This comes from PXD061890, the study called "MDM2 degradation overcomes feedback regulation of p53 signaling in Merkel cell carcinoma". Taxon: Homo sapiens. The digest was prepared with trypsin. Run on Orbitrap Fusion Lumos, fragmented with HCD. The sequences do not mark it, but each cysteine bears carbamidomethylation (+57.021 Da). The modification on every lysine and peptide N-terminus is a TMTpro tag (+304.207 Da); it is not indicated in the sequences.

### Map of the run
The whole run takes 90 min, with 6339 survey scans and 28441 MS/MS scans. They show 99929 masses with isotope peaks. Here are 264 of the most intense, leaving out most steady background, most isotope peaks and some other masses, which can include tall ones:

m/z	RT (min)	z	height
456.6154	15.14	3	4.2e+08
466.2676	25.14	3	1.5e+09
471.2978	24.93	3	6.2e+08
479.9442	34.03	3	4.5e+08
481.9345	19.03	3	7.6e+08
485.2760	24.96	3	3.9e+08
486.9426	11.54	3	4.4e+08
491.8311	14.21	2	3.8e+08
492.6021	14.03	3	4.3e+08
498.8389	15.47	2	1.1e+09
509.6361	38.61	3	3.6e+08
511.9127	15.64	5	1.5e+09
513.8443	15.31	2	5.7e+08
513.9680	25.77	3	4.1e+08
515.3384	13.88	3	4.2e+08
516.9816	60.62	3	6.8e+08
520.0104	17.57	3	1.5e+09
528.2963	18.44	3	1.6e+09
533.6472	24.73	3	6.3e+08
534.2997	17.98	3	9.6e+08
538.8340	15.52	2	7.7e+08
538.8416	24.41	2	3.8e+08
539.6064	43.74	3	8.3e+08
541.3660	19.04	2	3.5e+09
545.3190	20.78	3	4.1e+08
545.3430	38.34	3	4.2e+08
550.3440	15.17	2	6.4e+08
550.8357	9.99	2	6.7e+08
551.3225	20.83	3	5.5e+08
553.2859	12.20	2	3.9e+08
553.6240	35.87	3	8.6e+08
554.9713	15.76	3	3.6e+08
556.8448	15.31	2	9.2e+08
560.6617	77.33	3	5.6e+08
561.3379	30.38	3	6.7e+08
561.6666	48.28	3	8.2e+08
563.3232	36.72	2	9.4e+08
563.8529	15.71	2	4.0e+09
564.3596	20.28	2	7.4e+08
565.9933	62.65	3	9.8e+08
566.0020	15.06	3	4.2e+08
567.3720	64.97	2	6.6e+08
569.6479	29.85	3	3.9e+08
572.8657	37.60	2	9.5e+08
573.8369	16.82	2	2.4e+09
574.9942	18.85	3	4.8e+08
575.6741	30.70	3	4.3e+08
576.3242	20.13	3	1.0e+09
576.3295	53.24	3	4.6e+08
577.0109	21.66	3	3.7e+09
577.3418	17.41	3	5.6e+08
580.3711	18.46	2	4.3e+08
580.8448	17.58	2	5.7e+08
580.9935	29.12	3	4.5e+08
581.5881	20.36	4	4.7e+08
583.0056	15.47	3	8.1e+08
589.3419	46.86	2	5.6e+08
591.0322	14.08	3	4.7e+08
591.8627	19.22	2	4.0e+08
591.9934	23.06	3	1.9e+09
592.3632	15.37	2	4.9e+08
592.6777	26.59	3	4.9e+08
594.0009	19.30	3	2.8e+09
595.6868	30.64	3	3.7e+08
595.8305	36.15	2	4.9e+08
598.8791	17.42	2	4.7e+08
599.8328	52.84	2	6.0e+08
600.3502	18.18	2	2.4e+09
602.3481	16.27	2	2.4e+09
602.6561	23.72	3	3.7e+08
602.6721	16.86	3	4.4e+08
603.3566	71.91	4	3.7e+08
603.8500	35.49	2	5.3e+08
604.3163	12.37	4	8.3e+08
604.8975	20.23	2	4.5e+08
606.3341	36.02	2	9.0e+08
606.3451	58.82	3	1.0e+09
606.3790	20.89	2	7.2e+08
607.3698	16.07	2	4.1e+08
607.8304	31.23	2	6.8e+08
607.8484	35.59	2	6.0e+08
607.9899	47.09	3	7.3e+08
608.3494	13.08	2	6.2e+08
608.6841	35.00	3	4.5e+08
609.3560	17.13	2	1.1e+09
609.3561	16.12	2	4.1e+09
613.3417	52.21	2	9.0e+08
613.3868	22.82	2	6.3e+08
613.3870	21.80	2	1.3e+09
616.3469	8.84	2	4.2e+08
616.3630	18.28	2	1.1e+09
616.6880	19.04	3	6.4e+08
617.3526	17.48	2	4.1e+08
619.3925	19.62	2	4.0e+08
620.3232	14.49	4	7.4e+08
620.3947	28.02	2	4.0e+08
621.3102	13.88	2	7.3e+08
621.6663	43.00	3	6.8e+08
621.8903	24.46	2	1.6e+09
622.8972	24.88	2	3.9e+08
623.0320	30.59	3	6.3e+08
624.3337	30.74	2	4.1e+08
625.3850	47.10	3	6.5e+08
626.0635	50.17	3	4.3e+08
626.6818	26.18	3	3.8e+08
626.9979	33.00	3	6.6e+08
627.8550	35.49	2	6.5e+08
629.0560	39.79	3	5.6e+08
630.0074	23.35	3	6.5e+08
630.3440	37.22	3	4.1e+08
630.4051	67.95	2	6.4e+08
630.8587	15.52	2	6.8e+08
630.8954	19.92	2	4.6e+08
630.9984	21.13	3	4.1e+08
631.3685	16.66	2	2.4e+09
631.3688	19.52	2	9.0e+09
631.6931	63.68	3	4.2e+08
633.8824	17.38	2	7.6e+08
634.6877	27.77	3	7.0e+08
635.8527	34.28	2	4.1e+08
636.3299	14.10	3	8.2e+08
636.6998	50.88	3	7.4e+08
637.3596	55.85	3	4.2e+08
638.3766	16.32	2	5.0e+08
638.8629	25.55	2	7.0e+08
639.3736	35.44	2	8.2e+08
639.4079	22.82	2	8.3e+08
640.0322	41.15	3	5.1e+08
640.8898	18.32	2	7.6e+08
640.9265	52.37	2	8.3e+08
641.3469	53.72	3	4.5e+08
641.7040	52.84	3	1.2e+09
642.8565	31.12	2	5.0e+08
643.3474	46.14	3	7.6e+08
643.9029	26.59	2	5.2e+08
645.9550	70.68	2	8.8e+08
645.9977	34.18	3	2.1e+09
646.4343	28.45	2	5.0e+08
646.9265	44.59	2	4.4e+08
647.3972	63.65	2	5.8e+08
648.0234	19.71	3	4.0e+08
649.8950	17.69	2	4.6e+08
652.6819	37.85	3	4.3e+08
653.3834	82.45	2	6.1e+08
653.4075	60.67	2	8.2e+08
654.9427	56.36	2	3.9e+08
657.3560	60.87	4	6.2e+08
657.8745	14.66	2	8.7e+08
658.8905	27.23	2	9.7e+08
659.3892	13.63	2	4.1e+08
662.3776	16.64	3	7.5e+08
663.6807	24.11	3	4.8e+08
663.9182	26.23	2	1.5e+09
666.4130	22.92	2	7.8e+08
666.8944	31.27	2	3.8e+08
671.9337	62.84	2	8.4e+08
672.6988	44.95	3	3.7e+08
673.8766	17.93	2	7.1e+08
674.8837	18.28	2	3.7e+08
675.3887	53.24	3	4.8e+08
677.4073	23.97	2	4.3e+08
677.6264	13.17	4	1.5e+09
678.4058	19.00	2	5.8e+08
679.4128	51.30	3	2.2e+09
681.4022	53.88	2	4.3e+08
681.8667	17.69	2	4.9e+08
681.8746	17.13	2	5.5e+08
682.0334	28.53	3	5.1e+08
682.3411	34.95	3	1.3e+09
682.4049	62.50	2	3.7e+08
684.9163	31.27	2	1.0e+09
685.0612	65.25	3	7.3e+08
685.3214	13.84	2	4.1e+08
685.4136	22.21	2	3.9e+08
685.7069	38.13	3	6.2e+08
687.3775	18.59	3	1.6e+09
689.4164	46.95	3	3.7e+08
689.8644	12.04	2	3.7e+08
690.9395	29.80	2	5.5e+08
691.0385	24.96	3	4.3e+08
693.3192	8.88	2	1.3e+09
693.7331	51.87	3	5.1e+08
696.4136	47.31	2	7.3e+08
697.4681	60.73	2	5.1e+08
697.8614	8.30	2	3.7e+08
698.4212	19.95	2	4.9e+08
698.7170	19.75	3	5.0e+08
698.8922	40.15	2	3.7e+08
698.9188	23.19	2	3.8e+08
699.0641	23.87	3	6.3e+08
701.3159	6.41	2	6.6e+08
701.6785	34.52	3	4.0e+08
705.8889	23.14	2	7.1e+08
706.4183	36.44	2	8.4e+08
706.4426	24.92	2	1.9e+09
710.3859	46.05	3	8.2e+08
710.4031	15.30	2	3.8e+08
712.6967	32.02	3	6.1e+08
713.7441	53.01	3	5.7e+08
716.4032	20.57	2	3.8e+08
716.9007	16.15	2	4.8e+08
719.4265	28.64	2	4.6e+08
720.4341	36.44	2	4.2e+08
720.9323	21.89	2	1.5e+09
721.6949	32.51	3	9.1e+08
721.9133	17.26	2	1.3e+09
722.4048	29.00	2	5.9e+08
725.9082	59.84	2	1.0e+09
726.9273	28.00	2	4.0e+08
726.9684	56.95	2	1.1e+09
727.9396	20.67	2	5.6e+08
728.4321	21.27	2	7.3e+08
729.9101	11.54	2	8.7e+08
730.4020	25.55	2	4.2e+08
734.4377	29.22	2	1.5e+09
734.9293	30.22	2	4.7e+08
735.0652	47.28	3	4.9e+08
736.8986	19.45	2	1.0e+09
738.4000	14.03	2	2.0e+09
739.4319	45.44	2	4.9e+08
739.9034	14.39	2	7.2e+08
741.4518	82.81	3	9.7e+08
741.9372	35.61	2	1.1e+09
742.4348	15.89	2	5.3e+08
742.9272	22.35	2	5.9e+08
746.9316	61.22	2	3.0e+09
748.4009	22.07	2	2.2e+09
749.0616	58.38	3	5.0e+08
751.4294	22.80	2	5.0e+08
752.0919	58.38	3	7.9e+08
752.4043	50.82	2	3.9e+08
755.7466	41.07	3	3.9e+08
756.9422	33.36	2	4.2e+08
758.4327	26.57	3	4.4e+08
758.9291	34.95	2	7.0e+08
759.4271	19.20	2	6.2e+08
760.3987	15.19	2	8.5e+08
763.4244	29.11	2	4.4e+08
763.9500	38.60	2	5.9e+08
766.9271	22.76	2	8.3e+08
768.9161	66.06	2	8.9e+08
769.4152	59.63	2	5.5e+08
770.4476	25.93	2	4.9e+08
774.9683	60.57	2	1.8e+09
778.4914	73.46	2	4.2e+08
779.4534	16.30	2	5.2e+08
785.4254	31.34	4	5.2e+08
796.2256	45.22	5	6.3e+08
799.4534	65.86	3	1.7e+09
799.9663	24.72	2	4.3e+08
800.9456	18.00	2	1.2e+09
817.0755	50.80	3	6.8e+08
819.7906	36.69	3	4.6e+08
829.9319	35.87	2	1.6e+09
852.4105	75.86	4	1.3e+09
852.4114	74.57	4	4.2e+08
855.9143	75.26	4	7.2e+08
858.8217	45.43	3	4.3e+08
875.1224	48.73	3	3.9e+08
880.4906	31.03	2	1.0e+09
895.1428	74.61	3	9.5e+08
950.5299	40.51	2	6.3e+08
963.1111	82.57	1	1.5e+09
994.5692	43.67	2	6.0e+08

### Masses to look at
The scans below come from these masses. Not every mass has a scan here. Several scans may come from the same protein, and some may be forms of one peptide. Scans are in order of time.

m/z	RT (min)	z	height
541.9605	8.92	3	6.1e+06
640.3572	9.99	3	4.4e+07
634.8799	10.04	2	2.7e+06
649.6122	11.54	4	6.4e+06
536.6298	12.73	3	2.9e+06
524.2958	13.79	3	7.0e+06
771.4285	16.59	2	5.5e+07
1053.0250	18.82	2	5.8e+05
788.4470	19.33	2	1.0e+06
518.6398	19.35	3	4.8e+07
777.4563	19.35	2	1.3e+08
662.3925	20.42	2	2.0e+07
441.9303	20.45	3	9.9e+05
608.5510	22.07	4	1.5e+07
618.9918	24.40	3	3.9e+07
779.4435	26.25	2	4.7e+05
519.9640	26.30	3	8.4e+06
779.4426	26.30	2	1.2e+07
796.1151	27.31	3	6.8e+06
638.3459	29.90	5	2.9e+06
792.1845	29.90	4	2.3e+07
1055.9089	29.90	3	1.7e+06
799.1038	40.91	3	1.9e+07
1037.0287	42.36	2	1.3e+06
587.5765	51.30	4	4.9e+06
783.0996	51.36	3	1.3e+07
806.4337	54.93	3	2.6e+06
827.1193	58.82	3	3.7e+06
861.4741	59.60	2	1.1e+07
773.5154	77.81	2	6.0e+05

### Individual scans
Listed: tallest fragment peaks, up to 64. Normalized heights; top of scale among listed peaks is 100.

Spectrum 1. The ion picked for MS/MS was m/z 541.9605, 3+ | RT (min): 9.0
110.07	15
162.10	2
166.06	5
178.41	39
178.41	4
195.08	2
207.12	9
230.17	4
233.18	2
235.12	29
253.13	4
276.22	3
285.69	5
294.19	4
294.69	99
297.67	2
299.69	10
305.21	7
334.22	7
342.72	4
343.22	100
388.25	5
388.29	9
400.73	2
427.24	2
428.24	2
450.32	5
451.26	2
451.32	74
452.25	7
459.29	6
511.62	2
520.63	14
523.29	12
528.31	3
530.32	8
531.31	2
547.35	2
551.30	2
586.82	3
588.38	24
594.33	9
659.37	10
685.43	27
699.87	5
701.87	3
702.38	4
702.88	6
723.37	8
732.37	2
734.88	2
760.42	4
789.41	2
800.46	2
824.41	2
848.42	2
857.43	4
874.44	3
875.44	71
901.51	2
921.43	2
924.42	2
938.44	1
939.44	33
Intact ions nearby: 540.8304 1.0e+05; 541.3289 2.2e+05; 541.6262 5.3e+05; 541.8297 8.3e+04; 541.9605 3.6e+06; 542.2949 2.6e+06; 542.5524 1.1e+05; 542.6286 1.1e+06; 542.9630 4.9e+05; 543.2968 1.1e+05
Peak annotations: 451.32 = y1 +K, 588.38 = y2 +H, 294.69 = y2++, 685.43 = y3 +P, 343.22 = y3++, 800.46 = y4 +D, 400.73 = y4++, 901.51 = y5 +T, 451.26 = y5++, 551.30 = y7++ +AE, 586.82 = y8++ +A, 452.25 = b1 +M[+15.9949], 523.29 = b2 +A, 594.33 = b3 +A, 723.37 = b4 +E, 824.41 = b5 +T, 939.44 = b6 +D, 459.29 = b2-CH4SO, 530.32 = b3-CH4SO, 659.37 = b4-CH4SO, 760.42 = b5-CH4SO, 875.44 = b6-CH4SO, 921.43 = b6-H2O, 520.63 = prec-CH4SO+++, 207.12 = PH-CO internal, 235.12 = PH internal, 110.07 = imm(H), 305.21 = tag ion
Call: M[+15.9949]AAETDPHK
Estimated confidence: confident, 99%
Source protein: E3 ubiquitin-protein ligase UBR4 (UBR4, Q5T4S7)

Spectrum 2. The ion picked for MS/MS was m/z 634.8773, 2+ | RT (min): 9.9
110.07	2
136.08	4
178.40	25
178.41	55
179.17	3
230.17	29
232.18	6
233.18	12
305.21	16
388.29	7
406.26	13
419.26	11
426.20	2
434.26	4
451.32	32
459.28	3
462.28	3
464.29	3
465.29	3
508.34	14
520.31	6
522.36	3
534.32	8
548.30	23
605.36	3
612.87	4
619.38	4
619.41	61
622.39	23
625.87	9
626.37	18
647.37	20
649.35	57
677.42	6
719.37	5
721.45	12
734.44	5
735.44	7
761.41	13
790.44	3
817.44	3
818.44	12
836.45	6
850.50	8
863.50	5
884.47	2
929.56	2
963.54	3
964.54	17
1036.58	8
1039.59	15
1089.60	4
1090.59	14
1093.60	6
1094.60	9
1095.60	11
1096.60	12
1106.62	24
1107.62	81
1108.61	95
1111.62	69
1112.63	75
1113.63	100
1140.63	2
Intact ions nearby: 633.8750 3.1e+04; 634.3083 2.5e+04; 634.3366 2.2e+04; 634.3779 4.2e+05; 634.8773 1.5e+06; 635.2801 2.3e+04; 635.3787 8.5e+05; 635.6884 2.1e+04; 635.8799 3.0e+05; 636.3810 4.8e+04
Peak annotations: 451.32 = y1 +K, 508.34 = y2 +G, 622.39 = y3 +N, 647.37 = b4, 761.41 = b5 +N, 818.44 = b6 +G, 605.36 = y3-NH3, 619.38 = a4, 790.44 = a6, 625.87 = prec-H2O++, 626.37 = prec-NH3++, 305.21 = tag ion
Call: GIDGNGK
Estimated confidence: likely, 75%
Close rivals: anything else - unlikely, 25%
Source protein: E3 ubiquitin-protein ligase UBR4 (UBR4, Q5T4S7), if the peptide is right

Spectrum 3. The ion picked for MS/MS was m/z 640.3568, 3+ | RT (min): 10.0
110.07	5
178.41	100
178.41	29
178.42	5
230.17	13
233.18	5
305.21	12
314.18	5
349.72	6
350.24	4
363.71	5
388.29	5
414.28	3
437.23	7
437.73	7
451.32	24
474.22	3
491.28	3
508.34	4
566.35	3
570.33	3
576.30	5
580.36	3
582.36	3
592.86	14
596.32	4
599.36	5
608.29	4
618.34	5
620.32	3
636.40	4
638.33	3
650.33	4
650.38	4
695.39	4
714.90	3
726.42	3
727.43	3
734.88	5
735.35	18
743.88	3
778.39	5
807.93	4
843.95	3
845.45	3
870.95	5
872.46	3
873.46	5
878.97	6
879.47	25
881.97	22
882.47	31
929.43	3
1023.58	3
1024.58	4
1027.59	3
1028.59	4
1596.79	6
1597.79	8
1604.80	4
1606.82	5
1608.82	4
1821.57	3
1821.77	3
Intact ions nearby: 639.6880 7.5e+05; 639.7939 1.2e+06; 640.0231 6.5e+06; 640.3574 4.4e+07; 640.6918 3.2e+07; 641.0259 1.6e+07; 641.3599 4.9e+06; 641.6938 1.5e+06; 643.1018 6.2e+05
Peak annotations: 451.32 = y1 +K, 566.35 = y2 +D, 695.39 = y3 +E, 592.86 = y5++ +GK, 650.38 = y6++ +D, 714.90 = y7++ +E, 491.28 = b2 +GE, 620.32 = b3 +E, 735.35 = b4 +D, 734.88 = b8++, 305.21 = tag ion
Call: GEEDGKEDK
Estimated confidence: confident, 99%
Source protein: High mobility group nucleosome-binding domain-containing protein 5 (HMGN5, P82970)

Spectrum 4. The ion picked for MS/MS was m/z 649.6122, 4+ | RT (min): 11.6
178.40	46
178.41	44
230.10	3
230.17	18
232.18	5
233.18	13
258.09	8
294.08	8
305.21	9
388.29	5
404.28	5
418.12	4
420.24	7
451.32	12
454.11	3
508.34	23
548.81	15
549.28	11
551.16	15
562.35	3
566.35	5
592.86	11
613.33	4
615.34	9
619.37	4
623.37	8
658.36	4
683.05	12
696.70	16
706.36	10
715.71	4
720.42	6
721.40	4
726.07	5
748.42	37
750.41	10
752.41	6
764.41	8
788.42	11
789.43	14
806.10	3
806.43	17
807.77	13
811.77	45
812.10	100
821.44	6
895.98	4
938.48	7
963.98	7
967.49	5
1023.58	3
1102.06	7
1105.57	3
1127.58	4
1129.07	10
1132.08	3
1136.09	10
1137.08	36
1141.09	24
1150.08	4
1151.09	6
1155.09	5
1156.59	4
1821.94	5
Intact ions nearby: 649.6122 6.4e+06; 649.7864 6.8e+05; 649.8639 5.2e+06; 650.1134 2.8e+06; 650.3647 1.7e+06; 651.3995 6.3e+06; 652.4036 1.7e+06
Peak annotations: 451.32 = y1 +K, 508.34 = y2 +G, 623.37 = y3 +D, 752.41 = y4 +E, 938.48 = y6 +GE, 750.41 = y8++ +EK, 683.05 = y10+++ +KD, 721.40 = y11+++ +D, 549.28 = b2 +ED, 548.81 = b4++ +KD, 613.33 = b5++ +E, 615.34 = b8+++ +KGE, 658.36 = b9+++ +E, 696.70 = b10+++ +D, 715.71 = b11+++ +G, 305.21 = tag ion
Call: EDKDEKGEEDGK
Estimated confidence: confident, 98%
Source protein: High mobility group nucleosome-binding domain-containing protein 5 (HMGN5, P82970)

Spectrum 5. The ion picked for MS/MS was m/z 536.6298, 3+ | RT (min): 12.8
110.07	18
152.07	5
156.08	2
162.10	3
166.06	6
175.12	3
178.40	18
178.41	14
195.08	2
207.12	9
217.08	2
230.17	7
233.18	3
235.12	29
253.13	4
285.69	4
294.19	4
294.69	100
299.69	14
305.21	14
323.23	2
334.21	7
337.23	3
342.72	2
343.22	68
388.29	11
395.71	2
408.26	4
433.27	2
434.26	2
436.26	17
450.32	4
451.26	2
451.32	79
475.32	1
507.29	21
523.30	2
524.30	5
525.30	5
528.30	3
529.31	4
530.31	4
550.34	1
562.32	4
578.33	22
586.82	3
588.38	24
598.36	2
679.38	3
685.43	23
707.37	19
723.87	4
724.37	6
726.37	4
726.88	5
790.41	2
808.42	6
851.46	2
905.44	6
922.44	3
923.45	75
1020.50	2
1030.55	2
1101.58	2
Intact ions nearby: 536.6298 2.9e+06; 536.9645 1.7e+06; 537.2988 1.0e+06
Compared with scan 1, this peptide measures about 15.99 Da lighter. The peaks in common include scan 1's y1, y2, y2++, y3, y3++, y5++ and y8++. Shifted by that mass: that scan's b1 to 436.26, b2 to 507.29, b3 to 578.33, b4 to 707.37, b5 to 808.42.
Peak annotations: 451.32 = y1 +K, 588.38 = y2 +H, 294.69 = y2++, 685.43 = y3 +P, 343.22 = y3++, 451.26 = y5++ +TD, 1030.55 = y6 +E, 1101.58 = y7 +A, 586.82 = y8++ +A, 436.26 = b1 +M, 507.29 = b2 +A, 578.33 = b3 +A, 707.37 = b4 +E, 808.42 = b5 +T, 923.45 = b6 +D, 1020.50 = b7 +P, 790.41 = b5-H2O, 905.44 = b6-H2O, 408.26 = a1, 550.34 = a3, 679.38 = a4, 207.12 = PH-CO internal, 217.08 = TD internal, 235.12 = PH internal, 110.07 = imm(H), 305.21 = tag ion
Call: MAAETDPHK
Estimated confidence: confident, 99%
Source protein: E3 ubiquitin-protein ligase UBR4 (UBR4, Q5T4S7)

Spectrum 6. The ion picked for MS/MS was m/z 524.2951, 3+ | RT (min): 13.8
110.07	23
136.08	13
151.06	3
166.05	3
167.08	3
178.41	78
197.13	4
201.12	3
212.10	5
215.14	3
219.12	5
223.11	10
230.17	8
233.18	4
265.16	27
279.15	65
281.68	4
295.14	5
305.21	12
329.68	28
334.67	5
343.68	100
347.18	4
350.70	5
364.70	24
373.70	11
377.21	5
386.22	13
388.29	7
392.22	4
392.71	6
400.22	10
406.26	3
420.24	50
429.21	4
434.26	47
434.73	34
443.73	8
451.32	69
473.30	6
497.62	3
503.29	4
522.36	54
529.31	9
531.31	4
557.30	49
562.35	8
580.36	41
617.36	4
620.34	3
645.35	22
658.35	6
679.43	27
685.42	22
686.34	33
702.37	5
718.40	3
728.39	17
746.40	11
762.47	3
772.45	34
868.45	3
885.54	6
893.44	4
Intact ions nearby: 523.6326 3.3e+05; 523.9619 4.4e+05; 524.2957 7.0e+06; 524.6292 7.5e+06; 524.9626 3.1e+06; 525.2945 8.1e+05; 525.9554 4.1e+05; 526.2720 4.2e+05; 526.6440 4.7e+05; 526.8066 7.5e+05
Peak annotations: 451.32 = y1 +K, 522.36 = y2 +A, 685.42 = y3 +Y, 772.45 = y4 +S, 885.54 = y5 +I, 420.24 = b1 +D, 557.30 = b2 +H, 279.15 = b2++, 686.34 = b3 +E, 343.68 = b3++, 400.22 = b4++ +I, 443.73 = b5++ +S, 334.67 = b3-H2O++, 868.45 = b5-H2O, 434.73 = b5-H2O++, 529.31 = a2, 658.35 = a3, 201.12 = IS internal, 110.07 = imm(H), 136.08 = imm(Y), 305.21 = tag ion
Call: DHEISYAK
Estimated confidence: confident, 99%
Source protein: E3 ubiquitin-protein ligase UBR4 (UBR4, Q5T4S7)

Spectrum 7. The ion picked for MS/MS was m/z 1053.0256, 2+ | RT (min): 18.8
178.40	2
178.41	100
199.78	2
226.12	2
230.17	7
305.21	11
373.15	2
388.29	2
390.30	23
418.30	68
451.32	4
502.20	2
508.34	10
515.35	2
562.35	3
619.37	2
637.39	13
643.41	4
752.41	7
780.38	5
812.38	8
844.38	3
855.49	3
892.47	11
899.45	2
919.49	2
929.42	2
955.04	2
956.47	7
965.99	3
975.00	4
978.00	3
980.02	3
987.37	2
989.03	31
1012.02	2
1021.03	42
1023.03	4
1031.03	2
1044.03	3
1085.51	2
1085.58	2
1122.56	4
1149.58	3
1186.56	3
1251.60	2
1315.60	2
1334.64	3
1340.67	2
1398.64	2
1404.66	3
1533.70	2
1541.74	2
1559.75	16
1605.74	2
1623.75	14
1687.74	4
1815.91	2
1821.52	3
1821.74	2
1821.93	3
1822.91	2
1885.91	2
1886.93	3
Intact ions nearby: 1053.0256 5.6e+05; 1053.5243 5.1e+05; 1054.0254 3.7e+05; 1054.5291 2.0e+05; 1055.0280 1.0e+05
Peak annotations: 451.32 = y1 +K, 508.34 = y2 +G, 637.39 = y3 +E, 752.41 = y4 +D, 899.45 = y5 +M[+15.9949], 956.47 = y6 +G, 1085.51 = y7 +E, 1186.56 = y8 +T, 1315.60 = y9 +E, 1687.74 = y12 +PQM[+15.9949], 844.38 = y12++, 418.30 = b1 +L, 515.35 = b2 +P, 643.41 = b3 +Q, 919.49 = b5 +M[+15.9949]E, 1149.58 = b7 +TE, 619.37 = y3-H2O, 892.47 = y6-CH4SO, 1122.56 = y8-CH4SO, 1398.64 = y10-CH4SO, 1623.75 = y12-CH4SO, 812.38 = y12-CH4SO++, 855.49 = b5-CH4SO, 1085.58 = b7-CH4SO, 1404.66 = b10-CH4SO, 1533.70 = b11-CH4SO, 390.30 = a1, 1021.03 = prec-CH4SO++, 373.15 = PQM[+15.9949] internal, 502.20 = PQM[+15.9949]E internal, 305.21 = tag ion
Call: LPQM[+15.9949]ETEGM[+15.9949]DEGK
Estimated confidence: confident, 99%
Source protein: E3 ubiquitin-protein ligase UBR4 (UBR4, Q5T4S7)

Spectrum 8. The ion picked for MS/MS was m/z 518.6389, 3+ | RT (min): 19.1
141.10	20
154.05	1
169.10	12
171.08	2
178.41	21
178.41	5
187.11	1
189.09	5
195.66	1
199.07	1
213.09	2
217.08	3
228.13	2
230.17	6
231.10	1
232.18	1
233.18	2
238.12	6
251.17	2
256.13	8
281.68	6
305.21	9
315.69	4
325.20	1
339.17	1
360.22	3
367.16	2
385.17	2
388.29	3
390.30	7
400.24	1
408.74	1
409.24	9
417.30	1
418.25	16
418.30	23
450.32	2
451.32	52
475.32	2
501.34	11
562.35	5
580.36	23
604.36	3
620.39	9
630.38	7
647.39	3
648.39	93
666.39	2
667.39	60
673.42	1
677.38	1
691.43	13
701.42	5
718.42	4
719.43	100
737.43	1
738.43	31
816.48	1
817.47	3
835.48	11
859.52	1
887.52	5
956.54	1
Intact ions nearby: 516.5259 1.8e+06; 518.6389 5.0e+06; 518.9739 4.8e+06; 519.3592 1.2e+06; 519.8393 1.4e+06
Peak annotations: 451.32 = y1 +K, 580.36 = y2 +E, 667.39 = y3 +S, 738.43 = y4 +A, 835.48 = y5 +P, 418.25 = y5++, 418.30 = b1 +I, 648.39 = b3 +TE, 719.43 = b4 +A, 816.48 = b5 +P, 887.52 = b6 +A, 562.35 = y2-H2O, 281.68 = y2-H2O++, 325.20 = y3-H2O++, 817.47 = y5-H2O, 409.24 = y5-H2O++, 501.34 = b2-H2O, 630.38 = b3-H2O, 701.42 = b4-H2O, 956.54 = b7-H2O, 390.30 = a1, 620.39 = a3, 691.43 = a4, 859.52 = a6, 141.10 = AP-CO internal, 169.10 = AP internal, 189.09 = SE-CO internal, 199.07 = SE-H2O internal, 213.09 = TE-H2O internal, 217.08 = SE internal, 231.10 = TE internal, 238.12 = PAS-H2O internal, 256.13 = PAS internal, 385.17 = PASE internal, 305.21 = tag ion
Call: ITEAPASEK
Estimated confidence: confident, 99%
Source protein: High mobility group nucleosome-binding domain-containing protein 5 (HMGN5, P82970)

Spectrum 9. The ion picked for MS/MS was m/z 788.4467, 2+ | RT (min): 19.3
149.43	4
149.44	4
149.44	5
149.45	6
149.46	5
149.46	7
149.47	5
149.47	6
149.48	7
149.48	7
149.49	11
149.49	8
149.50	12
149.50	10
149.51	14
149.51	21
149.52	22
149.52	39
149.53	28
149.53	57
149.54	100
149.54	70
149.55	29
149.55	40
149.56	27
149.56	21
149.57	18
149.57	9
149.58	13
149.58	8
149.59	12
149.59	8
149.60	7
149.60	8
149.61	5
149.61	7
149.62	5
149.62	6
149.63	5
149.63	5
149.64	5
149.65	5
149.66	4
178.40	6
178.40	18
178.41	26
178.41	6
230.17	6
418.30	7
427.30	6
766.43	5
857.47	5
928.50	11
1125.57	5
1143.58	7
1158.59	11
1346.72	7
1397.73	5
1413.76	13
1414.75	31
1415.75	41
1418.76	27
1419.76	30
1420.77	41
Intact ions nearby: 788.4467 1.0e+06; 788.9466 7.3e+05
Peak annotations: 857.47 = y5, 928.50 = y6 +A, 1158.59 = y8 +TE, 418.30 = b1 +I, 1125.57 = b8
Call: ITEAPASEK plus a sodium ion in place of a proton (+21.982 Da), site not determined
Estimated confidence: possible, 40%
Close rivals: anything else - possible, 60%
Source protein: High mobility group nucleosome-binding domain-containing protein 5 (HMGN5, P82970), if the peptide is right

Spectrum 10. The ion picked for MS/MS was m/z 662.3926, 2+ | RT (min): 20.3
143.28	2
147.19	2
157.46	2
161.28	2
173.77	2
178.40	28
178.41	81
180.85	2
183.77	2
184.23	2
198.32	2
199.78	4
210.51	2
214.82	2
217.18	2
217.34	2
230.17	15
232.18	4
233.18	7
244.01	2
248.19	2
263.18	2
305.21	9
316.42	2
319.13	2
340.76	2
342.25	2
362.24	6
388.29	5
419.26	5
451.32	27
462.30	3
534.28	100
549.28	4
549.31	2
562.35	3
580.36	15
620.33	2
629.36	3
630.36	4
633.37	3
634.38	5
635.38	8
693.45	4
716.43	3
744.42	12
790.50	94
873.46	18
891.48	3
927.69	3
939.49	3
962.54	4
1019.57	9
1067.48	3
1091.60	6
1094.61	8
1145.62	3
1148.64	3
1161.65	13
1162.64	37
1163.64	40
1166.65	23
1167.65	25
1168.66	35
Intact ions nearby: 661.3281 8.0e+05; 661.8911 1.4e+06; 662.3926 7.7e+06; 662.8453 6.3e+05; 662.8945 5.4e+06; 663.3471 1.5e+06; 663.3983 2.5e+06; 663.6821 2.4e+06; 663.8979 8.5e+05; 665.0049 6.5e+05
Peak annotations: 451.32 = y1 +K, 580.36 = y2 +E, 693.45 = y3 +L, 790.50 = y4 +P, 962.54 = y6 +GD, 362.24 = b1 +G, 419.26 = b2 +G, 534.28 = b3 +D, 744.42 = b5 +PL, 873.46 = b6 +E, 562.35 = y2-H2O, 716.43 = a5, 305.21 = tag ion
Call: GGDPLEK
Estimated confidence: confident, 99%
Source protein: Protein SCAF11 (SCAF11, Q99590)

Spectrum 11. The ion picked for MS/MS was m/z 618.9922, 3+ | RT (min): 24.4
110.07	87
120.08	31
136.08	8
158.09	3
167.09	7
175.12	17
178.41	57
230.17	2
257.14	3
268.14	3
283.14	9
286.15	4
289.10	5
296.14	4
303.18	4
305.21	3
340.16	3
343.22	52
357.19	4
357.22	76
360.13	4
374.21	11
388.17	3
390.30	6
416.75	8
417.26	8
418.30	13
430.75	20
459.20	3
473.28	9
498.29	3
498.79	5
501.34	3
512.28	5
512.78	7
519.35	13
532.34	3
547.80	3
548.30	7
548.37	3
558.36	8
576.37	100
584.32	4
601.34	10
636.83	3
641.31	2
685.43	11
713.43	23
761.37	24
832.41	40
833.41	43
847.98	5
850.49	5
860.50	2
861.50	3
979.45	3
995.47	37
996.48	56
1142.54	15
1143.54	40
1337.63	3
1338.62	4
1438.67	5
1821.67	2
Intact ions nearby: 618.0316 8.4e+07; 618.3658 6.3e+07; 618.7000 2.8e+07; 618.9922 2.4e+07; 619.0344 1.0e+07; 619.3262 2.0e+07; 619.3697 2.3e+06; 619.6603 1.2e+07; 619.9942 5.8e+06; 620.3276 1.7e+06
Peak annotations: 175.12 = y1 +R, 303.18 = y2 +Q, 374.21 = y3 +A, 473.28 = y4 +V, 601.34 = y5 +Q, 761.37 = y6 +C, 832.41 = y7 +A, 995.47 = y8 +Y, 1142.54 = y9 +F, 418.30 = b1 +I, 519.35 = b2 +T, 576.37 = b3 +G, 713.43 = b4 +H, 357.22 = b4++, 860.50 = b5 +F, 430.75 = b5++, 512.28 = b6++ +Y, 547.80 = b7++ +A, 158.09 = y1-NH3, 286.15 = y2-NH3, 357.19 = y3-NH3, 584.32 = y5-NH3, 501.34 = b2-H2O, 558.36 = b3-H2O, 390.30 = a1, 548.37 = a3, 685.43 = a4, 289.10 = CQ internal, 296.14 = TGH internal, 360.13 = ACQ internal, 388.17 = CQV internal, 459.20 = ACQV internal, 110.07 = imm(H), 120.08 = imm(F), 136.08 = imm(Y), 305.21 = tag ion, 512.78 = b6++ isotope, 833.41 = y7 isotope
Call: ITGHFYACQVAQR
Estimated confidence: confident, 99%
Source protein: Insulin-like growth factor 2 mRNA-binding protein 3 (IGF2BP3, O00425)

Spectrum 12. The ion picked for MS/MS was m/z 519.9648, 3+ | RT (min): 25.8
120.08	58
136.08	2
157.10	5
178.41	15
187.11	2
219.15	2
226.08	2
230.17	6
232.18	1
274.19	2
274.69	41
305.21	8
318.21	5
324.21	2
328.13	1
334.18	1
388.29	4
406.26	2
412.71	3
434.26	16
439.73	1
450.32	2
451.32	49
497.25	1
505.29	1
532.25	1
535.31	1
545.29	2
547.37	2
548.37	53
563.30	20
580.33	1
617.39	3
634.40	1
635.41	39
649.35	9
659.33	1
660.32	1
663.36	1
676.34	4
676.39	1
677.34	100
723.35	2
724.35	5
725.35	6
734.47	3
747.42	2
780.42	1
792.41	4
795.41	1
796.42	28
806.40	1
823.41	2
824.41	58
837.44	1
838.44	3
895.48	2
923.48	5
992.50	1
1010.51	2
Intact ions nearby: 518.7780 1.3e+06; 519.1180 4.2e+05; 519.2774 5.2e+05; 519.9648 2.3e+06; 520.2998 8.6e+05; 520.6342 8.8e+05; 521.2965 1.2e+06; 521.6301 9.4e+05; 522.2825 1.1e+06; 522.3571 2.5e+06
Peak annotations: 451.32 = y1 +K, 548.37 = y2 +P, 274.69 = y2++, 635.41 = y3 +S, 318.21 = y3++, 734.47 = y4 +V, 434.26 = b1 +E, 563.30 = b2 +E, 677.34 = b3 +N, 824.41 = b4 +F, 923.48 = b5 +V, 1010.51 = b6 +S, 617.39 = y3-H2O, 545.29 = b2-H2O, 659.33 = b3-H2O, 660.32 = b3-NH3, 806.40 = b4-H2O, 992.50 = b6-H2O, 406.26 = a1, 535.31 = a2, 649.35 = a3, 796.42 = a4, 895.48 = a5, 187.11 = VS internal, 334.18 = FVS internal, 120.08 = imm(F), 305.21 = tag ion
Call: EENFVSPK
Estimated confidence: confident, 99%
Source protein: Insulin-like growth factor 2 mRNA-binding protein 3 (IGF2BP3, O00425)

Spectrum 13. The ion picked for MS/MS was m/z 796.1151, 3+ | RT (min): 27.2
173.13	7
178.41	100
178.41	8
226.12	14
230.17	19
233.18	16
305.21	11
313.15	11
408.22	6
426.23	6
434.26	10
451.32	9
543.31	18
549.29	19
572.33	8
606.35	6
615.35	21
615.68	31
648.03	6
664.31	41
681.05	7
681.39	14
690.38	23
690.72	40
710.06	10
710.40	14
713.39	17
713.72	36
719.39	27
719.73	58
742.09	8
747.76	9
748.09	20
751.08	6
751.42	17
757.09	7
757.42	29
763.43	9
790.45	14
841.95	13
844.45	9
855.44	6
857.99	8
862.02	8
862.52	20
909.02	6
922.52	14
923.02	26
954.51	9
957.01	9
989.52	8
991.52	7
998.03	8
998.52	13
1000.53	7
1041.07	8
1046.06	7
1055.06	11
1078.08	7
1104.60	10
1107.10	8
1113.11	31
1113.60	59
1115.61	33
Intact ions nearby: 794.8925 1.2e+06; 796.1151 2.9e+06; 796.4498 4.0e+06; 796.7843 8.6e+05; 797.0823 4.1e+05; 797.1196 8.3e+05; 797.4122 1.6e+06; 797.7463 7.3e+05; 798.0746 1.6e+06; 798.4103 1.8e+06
Peak annotations: 543.31 = y5, 862.02 = y10++, 434.26 = b1 +E, 549.29 = b2 +D, 664.31 = b3 +D, 857.99 = b7++, 922.52 = b8++ +E, 790.45 = prec-NH3+++, 305.21 = tag ion, 923.02 = b8++ isotope
Call: EDDGKKEEPQSIV
Estimated confidence: likely, 75%
Close rivals: anything else - unlikely, 25%
Source protein: High mobility group nucleosome-binding domain-containing protein 5 (HMGN5, P82970), if the peptide is right

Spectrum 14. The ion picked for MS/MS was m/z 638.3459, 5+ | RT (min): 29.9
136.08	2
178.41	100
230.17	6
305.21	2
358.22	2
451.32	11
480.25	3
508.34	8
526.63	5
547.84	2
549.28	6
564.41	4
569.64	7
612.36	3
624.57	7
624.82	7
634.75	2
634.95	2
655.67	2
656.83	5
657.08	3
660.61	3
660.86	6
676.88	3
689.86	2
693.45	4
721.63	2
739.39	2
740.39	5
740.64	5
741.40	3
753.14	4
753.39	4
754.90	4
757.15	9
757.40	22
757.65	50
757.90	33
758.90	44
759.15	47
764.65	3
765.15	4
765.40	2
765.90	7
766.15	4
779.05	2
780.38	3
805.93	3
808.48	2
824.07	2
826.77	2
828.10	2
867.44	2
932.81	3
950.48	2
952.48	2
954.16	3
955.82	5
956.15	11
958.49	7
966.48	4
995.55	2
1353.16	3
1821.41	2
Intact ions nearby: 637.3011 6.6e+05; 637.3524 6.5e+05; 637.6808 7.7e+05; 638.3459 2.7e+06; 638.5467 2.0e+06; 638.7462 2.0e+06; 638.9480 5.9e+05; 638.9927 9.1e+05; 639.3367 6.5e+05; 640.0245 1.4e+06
Peak annotations: 451.32 = y1 +K, 564.41 = y2 +I, 693.45 = y3 +E, 808.48 = y4 +D, 480.25 = y5++ +E[+21.9819], 526.63 = y8+++ +GKE, 569.64 = y9+++ +E, 655.67 = y11+++ +EE, 549.28 = b2 +ED, 547.84 = b4++ +LK, 612.36 = b5++ +E, 676.88 = b6++ +E, 741.40 = b7++ +E, 805.93 = b8++ +E, 634.75 = prec-H2O^5, 634.95 = prec-NH3^5, 305.21 = tag ion
Call: EDLKEEEEGKEEDEIK with a sodium ion in place of a proton (+21.982 Da) (unlocalised)
Estimated confidence: possible, 40%
Close rivals: anything else - possible, 60%
Source protein: High mobility group nucleosome-binding domain-containing protein 5 (HMGN5, P82970), if the peptide is right

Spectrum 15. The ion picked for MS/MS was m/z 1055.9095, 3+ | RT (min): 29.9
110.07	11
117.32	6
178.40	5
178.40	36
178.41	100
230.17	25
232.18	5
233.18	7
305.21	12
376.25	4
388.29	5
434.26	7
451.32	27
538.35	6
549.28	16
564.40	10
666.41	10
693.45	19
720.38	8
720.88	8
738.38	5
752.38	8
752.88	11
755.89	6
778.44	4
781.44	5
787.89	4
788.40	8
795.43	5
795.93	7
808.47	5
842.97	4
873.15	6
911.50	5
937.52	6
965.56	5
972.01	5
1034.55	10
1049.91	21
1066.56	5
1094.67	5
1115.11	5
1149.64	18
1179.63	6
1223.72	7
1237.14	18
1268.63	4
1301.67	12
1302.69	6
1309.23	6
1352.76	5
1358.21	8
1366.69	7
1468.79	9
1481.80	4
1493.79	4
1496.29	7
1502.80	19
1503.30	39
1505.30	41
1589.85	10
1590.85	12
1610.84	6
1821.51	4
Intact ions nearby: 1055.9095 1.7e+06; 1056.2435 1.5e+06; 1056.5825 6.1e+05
Peak annotations: 451.32 = y1 +K, 564.40 = y2 +I, 693.45 = y3 +E, 808.47 = y4 +D, 937.52 = y5 +E, 1066.56 = y6 +E, 778.44 = y8++ +GK, 842.97 = y9++ +E, 972.01 = y11++ +EE, 1309.23 = y14++ +LKE, 873.15 = y14+++, 911.50 = y15+++ +D, 434.26 = b1 +E, 549.28 = b2 +D, 1094.67 = b4 +LK, 1223.72 = b5 +E, 1352.76 = b6 +E, 1481.80 = b7 +E, 1610.84 = b8 +E, 1115.11 = b11++ +GKE, 1179.63 = b12++ +E, 1237.14 = b13++ +D, 1301.67 = b14++ +E, 1358.21 = b15++ +I, 1049.91 = prec-H2O+++, 305.21 = tag ion
Call: EDLKEEEEGKEEDEIK
Estimated confidence: confident, 99%
Source protein: High mobility group nucleosome-binding domain-containing protein 5 (HMGN5, P82970)

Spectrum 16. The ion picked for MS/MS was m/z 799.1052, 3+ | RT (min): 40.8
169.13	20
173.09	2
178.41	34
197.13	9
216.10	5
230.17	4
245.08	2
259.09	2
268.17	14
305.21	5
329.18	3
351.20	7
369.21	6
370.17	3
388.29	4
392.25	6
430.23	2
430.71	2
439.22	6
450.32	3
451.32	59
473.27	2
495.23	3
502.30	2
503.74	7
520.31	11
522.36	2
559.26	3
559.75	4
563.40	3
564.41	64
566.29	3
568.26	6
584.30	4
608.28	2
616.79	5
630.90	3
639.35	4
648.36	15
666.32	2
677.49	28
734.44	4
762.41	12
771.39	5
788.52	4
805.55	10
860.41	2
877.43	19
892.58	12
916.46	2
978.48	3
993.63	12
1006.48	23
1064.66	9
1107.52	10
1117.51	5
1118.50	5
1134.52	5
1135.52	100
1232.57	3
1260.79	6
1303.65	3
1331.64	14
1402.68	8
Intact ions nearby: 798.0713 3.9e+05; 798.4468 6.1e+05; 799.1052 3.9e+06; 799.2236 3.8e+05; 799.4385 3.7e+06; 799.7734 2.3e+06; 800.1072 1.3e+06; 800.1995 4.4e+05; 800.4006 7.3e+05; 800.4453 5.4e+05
Peak annotations: 451.32 = y1 +K, 564.41 = y2 +L, 677.49 = y3 +L, 805.55 = y4 +Q, 892.58 = y5 +S, 993.63 = y6 +T, 1064.66 = y7 +A, 1260.79 = y9 +PV, 630.90 = y9++, 392.25 = b1 +S, 520.31 = b2 +Q, 648.36 = b3 +Q, 762.41 = b4 +N, 877.43 = b5 +D, 1006.48 = b6 +E, 1135.52 = b7 +E, 1232.57 = b8 +P, 1331.64 = b9 +V, 1402.68 = b10 +A, 788.52 = y4-NH3, 502.30 = b2-H2O, 860.41 = b5-NH3, 1117.51 = b7-H2O, 1118.50 = b7-NH3, 978.48 = a6, 1107.52 = a7, 1303.65 = a9, 169.13 = PV-CO internal, 173.09 = AT internal, 197.13 = PV internal, 216.10 = SQ internal, 245.08 = DE internal, 259.09 = EE internal, 268.17 = PVA internal, 329.18 = SQL internal, 369.21 = PVAT internal, 430.23 = TSQL internal, 584.30 = PVATSQ internal, 305.21 = tag ion
Call: SQQNDEEPVATSQLLK
Estimated confidence: confident, 99%
Source protein: E3 ubiquitin-protein ligase UBR4 (UBR4, Q5T4S7)

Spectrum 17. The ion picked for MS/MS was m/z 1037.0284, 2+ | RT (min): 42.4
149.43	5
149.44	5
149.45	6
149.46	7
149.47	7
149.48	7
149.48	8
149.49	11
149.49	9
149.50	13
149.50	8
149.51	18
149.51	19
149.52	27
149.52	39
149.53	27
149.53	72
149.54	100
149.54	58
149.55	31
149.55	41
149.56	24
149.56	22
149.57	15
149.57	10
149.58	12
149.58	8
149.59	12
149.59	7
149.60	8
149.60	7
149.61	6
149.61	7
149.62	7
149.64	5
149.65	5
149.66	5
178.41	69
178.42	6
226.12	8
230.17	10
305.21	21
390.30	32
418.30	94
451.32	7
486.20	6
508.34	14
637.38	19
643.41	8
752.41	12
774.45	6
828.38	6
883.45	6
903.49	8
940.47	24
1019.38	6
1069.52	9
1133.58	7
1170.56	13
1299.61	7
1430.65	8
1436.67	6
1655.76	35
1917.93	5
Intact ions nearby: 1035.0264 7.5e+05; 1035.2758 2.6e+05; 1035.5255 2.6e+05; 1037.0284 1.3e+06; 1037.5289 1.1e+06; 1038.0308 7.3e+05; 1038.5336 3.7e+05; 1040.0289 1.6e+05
Compared with scan 7, this peptide measures about 31.99 Da lighter. Shared peaks include that scan's b1, b3, y1, y2, y3 and y4. Moved by the same mass, divided by the ion's charge: that scan's y12 to 1655.76, y12++ to 828.38.
Peak annotations: 451.32 = y1 +K, 508.34 = y2 +G, 637.38 = y3 +E, 752.41 = y4 +D, 883.45 = y5 +M, 940.47 = y6 +G, 1069.52 = y7 +E, 1170.56 = y8 +T, 1299.61 = y9 +E, 1430.65 = y10 +M, 1655.76 = y12 +PQ, 828.38 = y12++, 418.30 = b1 +L, 643.41 = b3 +PQ, 774.45 = b4 +M, 903.49 = b5 +E, 1133.58 = b7 +TE, 1436.67 = b10 +GMD, 390.30 = a1, 486.20 = PQME internal, 305.21 = tag ion
Call: LPQMETEGMDEGK
Estimated confidence: confident, 99%
Source protein: E3 ubiquitin-protein ligase UBR4 (UBR4, Q5T4S7)

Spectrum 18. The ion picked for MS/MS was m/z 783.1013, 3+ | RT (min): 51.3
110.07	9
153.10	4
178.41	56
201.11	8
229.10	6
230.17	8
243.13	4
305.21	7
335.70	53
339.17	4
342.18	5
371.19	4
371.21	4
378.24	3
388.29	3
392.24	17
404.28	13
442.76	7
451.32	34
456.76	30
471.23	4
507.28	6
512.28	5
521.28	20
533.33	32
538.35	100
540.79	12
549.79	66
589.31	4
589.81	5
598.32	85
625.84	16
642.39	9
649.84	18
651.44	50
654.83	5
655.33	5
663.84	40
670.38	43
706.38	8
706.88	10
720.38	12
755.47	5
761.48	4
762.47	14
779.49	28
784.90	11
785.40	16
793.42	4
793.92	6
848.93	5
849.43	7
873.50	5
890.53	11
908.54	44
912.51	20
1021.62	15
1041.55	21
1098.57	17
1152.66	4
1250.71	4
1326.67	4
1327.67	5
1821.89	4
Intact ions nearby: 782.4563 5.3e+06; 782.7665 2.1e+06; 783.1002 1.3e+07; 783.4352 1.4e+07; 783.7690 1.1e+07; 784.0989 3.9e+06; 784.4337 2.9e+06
Peak annotations: 451.32 = y1 +K, 538.35 = y2 +S, 651.44 = y3 +L, 779.49 = y4 +Q, 908.54 = y5 +E, 1021.62 = y6 +I, 1152.66 = y7 +M, 404.28 = b1 +V, 533.33 = b2 +E, 670.38 = b3 +H, 335.70 = b3++, 392.24 = b4++ +L, 912.51 = b5 +E, 456.76 = b5++, 1041.55 = b6 +E, 521.28 = b6++, 1098.57 = b7 +G, 549.79 = b7++, 598.32 = b8++ +P, 1326.67 = b9 +M, 663.84 = b9++, 720.38 = b10++ +I, 784.90 = b11++ +E, 848.93 = b12++ +Q, 761.48 = y4-H2O, 762.47 = y4-NH3, 890.53 = y5-H2O, 512.28 = b6-H2O++, 540.79 = b7-H2O++, 589.31 = b8-H2O++, 654.83 = b9-H2O++, 642.39 = a3, 201.11 = PM-CO internal, 229.10 = PM internal, 243.13 = LE internal, 342.18 = PMI internal, 371.19 = IEQ internal, 471.23 = PMIE internal, 110.07 = imm(H), 305.21 = tag ion, 589.81 = b8-H2O++ isotope, 655.33 = b9-H2O++ isotope, 785.40 = b11++ isotope, 849.43 = b12++ isotope, 1327.67 = b9 isotope
Call: VEHLEEGPMIEQLSK
Estimated confidence: confident, 99%
Source protein: Large ribosomal subunit protein mL42 (MRPL42, Q9Y6G3)

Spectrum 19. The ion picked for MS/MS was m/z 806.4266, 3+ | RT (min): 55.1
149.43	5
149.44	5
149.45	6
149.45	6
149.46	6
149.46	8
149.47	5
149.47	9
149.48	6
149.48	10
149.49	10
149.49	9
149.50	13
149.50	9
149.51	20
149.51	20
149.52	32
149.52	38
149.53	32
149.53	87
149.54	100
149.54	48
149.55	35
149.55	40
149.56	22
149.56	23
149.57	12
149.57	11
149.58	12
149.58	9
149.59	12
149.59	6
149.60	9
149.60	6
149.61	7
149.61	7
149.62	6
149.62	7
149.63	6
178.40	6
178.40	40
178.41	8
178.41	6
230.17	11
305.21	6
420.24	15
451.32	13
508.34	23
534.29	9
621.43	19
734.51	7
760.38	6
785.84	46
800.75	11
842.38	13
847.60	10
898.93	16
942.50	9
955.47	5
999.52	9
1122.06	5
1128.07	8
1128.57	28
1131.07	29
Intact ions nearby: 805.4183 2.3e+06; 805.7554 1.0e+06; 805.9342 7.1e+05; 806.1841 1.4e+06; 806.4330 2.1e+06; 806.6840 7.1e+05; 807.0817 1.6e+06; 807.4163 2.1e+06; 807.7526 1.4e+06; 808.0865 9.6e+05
Peak annotations: 451.32 = y1 +K, 508.34 = y2 +G, 621.43 = y3 +I, 734.51 = y4 +I, 847.60 = y5 +L, 942.50 = y14++, 999.52 = y15++ +N, 420.24 = b1 +D, 534.29 = b2 +N, 760.38 = b4 +PE, 800.75 = prec-NH3+++, 305.21 = tag ion
Call: DNPEATQQMNDLIIGK plus a sodium ion in place of a proton (+21.982 Da), site not determined
Estimated confidence: possible, 40%
Close rivals: anything else - possible, 60%
Source protein: E3 ubiquitin-protein ligase UBR4 (UBR4, Q5T4S7), if the peptide is right

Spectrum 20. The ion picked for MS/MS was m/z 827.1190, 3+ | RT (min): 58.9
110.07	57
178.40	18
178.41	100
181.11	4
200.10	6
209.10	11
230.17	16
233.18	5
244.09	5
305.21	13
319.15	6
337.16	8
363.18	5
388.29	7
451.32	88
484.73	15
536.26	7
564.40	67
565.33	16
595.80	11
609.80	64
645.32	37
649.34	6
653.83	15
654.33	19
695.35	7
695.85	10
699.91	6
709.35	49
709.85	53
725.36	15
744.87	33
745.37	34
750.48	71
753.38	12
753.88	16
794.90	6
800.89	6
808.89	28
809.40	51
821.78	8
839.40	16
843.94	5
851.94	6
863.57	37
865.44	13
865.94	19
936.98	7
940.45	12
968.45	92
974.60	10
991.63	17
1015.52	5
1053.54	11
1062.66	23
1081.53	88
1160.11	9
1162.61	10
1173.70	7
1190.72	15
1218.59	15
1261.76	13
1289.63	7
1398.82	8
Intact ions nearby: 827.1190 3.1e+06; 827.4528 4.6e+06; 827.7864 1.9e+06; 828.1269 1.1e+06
Peak annotations: 451.32 = y1 +K, 564.40 = y2 +L, 750.48 = y3 +W, 863.57 = y4 +L, 991.63 = y5 +Q, 1062.66 = y6 +A, 1190.72 = y7 +Q, 1261.76 = y8 +A, 1398.82 = y9 +H, 699.91 = y9++, 565.33 = b2 +PY, 725.36 = b3 +C, 839.40 = b4 +N, 968.45 = b5 +E, 1081.53 = b6 +I, 1218.59 = b7 +H, 609.80 = b7++, 1289.63 = b8 +A, 645.32 = b8++, 709.35 = b9++ +Q, 744.87 = b10++ +A, 808.89 = b11++ +Q, 865.44 = b12++ +L, 974.60 = y5-NH3, 1173.70 = y7-NH3, 940.45 = a5, 1053.54 = a6, 181.11 = HA-CO internal, 200.10 = AQ internal, 209.10 = HA internal, 244.09 = NE internal, 337.16 = HAQ internal, 110.07 = imm(H), 305.21 = tag ion, 709.85 = b9++ isotope, 745.37 = b10++ isotope, 809.40 = b11++ isotope, 865.94 = b12++ isotope
Call: PYCNEIHAQAQLWLK
Estimated confidence: confident, 99%
Source protein: E3 ubiquitin-protein ligase UBR4 (UBR4, Q5T4S7)

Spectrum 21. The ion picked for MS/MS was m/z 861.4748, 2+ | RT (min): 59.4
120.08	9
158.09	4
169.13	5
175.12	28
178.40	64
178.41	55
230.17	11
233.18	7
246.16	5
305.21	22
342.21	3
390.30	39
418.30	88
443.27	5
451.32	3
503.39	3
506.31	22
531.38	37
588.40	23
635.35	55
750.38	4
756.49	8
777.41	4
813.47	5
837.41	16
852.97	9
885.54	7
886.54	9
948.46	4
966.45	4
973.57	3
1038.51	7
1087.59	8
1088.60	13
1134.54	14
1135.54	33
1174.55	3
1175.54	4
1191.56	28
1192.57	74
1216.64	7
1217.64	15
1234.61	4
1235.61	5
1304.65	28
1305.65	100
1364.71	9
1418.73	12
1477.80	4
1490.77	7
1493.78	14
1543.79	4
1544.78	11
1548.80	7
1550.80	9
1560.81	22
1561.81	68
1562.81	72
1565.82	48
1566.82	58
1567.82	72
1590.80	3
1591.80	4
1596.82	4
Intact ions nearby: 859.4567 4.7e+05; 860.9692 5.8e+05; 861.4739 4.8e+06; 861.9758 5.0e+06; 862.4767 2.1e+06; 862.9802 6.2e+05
Peak annotations: 175.12 = y1 +R, 246.16 = y2 +A, 506.31 = y4 +FL, 635.35 = y5 +E, 750.38 = y6 +D, 837.41 = y7 +S, 966.45 = y8 +E, 1134.54 = y10 +PA, 1191.56 = y11 +G, 1304.65 = y12 +L, 418.30 = b1 +I, 531.38 = b2 +L, 588.40 = b3 +G, 756.49 = b5 +PA, 885.54 = b6 +E, 1087.59 = b8 +SD, 1216.64 = b9 +E, 158.09 = y1-NH3, 342.21 = y3-NH3, 390.30 = a1, 503.39 = a2, 120.08 = imm(F), 305.21 = tag ion
Call: ILGPAESDEFLAR
Estimated confidence: confident, 99%
Source protein: E3 ubiquitin-protein ligase UBR4 (UBR4, Q5T4S7)

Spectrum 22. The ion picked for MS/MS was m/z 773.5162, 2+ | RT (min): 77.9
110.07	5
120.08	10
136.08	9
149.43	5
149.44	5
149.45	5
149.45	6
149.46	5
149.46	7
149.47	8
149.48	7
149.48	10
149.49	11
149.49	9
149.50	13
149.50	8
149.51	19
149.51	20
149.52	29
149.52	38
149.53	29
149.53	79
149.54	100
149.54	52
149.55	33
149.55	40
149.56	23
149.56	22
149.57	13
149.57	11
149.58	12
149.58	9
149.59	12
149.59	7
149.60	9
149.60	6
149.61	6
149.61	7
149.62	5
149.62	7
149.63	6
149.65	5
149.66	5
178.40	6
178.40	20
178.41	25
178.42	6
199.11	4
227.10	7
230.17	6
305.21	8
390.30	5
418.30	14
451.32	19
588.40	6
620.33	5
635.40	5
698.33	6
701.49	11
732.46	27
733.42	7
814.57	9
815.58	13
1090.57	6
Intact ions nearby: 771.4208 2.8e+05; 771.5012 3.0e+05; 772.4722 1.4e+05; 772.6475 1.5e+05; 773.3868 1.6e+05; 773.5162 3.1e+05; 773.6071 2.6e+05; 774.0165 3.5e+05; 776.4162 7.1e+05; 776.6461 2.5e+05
Peak annotations: 451.32 = y1 +K, 635.40 = y3 +PS, 732.46 = y4 +P, 418.30 = b1 +I, 588.40 = b3 +LG, 701.49 = b4 +I, 814.57 = b5 +L, 390.30 = a1, 305.21 = tag ion
Call: ILGILPPSK
Estimated confidence: probable, 90%
Source protein: E3 ubiquitin-protein ligase UBR4 (UBR4, Q5T4S7)

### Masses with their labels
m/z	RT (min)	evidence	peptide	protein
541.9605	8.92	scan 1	M[+15.9949]AAETDPHK	UBR4
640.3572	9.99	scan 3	GEEDGKEDK	HMGN5
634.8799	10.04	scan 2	GIDGNGK (uncertain)	UBR4, if the peptide is right
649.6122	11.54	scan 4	EDKDEKGEEDGK	HMGN5
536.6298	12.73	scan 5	MAAETDPHK	UBR4
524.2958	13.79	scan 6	DHEISYAK	UBR4
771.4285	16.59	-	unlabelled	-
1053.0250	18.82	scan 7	LPQM[+15.9949]ETEGM[+15.9949]DEGK	UBR4
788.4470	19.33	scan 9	ITEAPASEK with a sodium ion in place of a proton (+21.982 Da) (unlocalised) (only a guess)	HMGN5, if the peptide is right
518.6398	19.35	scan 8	ITEAPASEK	HMGN5
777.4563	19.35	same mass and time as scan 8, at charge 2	ITEAPASEK	HMGN5
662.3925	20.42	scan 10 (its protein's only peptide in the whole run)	GGDPLEK	SCAF11 (rests on one peptide)
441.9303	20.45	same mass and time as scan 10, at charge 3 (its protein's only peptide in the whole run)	GGDPLEK	SCAF11 (rests on one peptide)
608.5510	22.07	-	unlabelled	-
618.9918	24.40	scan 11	ITGHFYACQVAQR	IGF2BP3
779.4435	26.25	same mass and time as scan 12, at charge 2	EENFVSPK	IGF2BP3
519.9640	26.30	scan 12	EENFVSPK	IGF2BP3
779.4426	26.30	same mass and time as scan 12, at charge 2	EENFVSPK	IGF2BP3
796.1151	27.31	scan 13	EDDGKKEEPQSIV (uncertain)	HMGN5, if the peptide is right
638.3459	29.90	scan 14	EDLKEEEEGKEEDEIK plus a sodium ion in place of a proton (+21.982 Da), site not determined (only a guess)	HMGN5, if the peptide is right
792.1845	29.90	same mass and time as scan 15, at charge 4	EDLKEEEEGKEEDEIK	HMGN5
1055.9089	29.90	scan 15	EDLKEEEEGKEEDEIK	HMGN5
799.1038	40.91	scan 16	SQQNDEEPVATSQLLK	UBR4
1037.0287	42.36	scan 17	LPQMETEGMDEGK	UBR4
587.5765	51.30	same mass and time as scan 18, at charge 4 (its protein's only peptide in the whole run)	VEHLEEGPMIEQLSK	MRPL42 (rests on one peptide)
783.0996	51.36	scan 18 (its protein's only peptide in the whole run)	VEHLEEGPMIEQLSK	MRPL42 (rests on one peptide)
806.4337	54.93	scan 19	DNPEATQQMNDLIIGK, carrying a sodium ion in place of a proton (+21.982 Da) at an undetermined site (only a guess)	UBR4, if the peptide is right
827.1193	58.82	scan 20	PYCNEIHAQAQLWLK	UBR4
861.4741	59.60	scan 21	ILGPAESDEFLAR	UBR4
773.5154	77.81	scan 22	ILGILPPSK	UBR4

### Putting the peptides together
- Scans 1, 5, 6, 7, 16, 17, 20, 21 and 22: 7 peptides of E3 ubiquitin-protein ligase UBR4 (UBR4, Q5T4S7). These scans cover residues 1009-1017, 1142-1150, 1337-1349, 1701-1708, 2596-2608, 3111-3126 and 4047-4061 of its 5183 residues. Scans 2 and 19 may belong here too.
- Scans 3, 4, 8 and 15: 4 peptides of High mobility group nucleosome-binding domain-containing protein 5 (HMGN5, P82970). These scans cover residues 87-95, 147-161 and 254-269 of its 282 residues. Scans 9, 13 and 14 may belong here too.
- Scans 11 and 12: 2 peptides of Insulin-like growth factor 2 mRNA-binding protein 3 (IGF2BP3, O00425). These scans cover residues 476-483 and 539-551 of its 579 residues.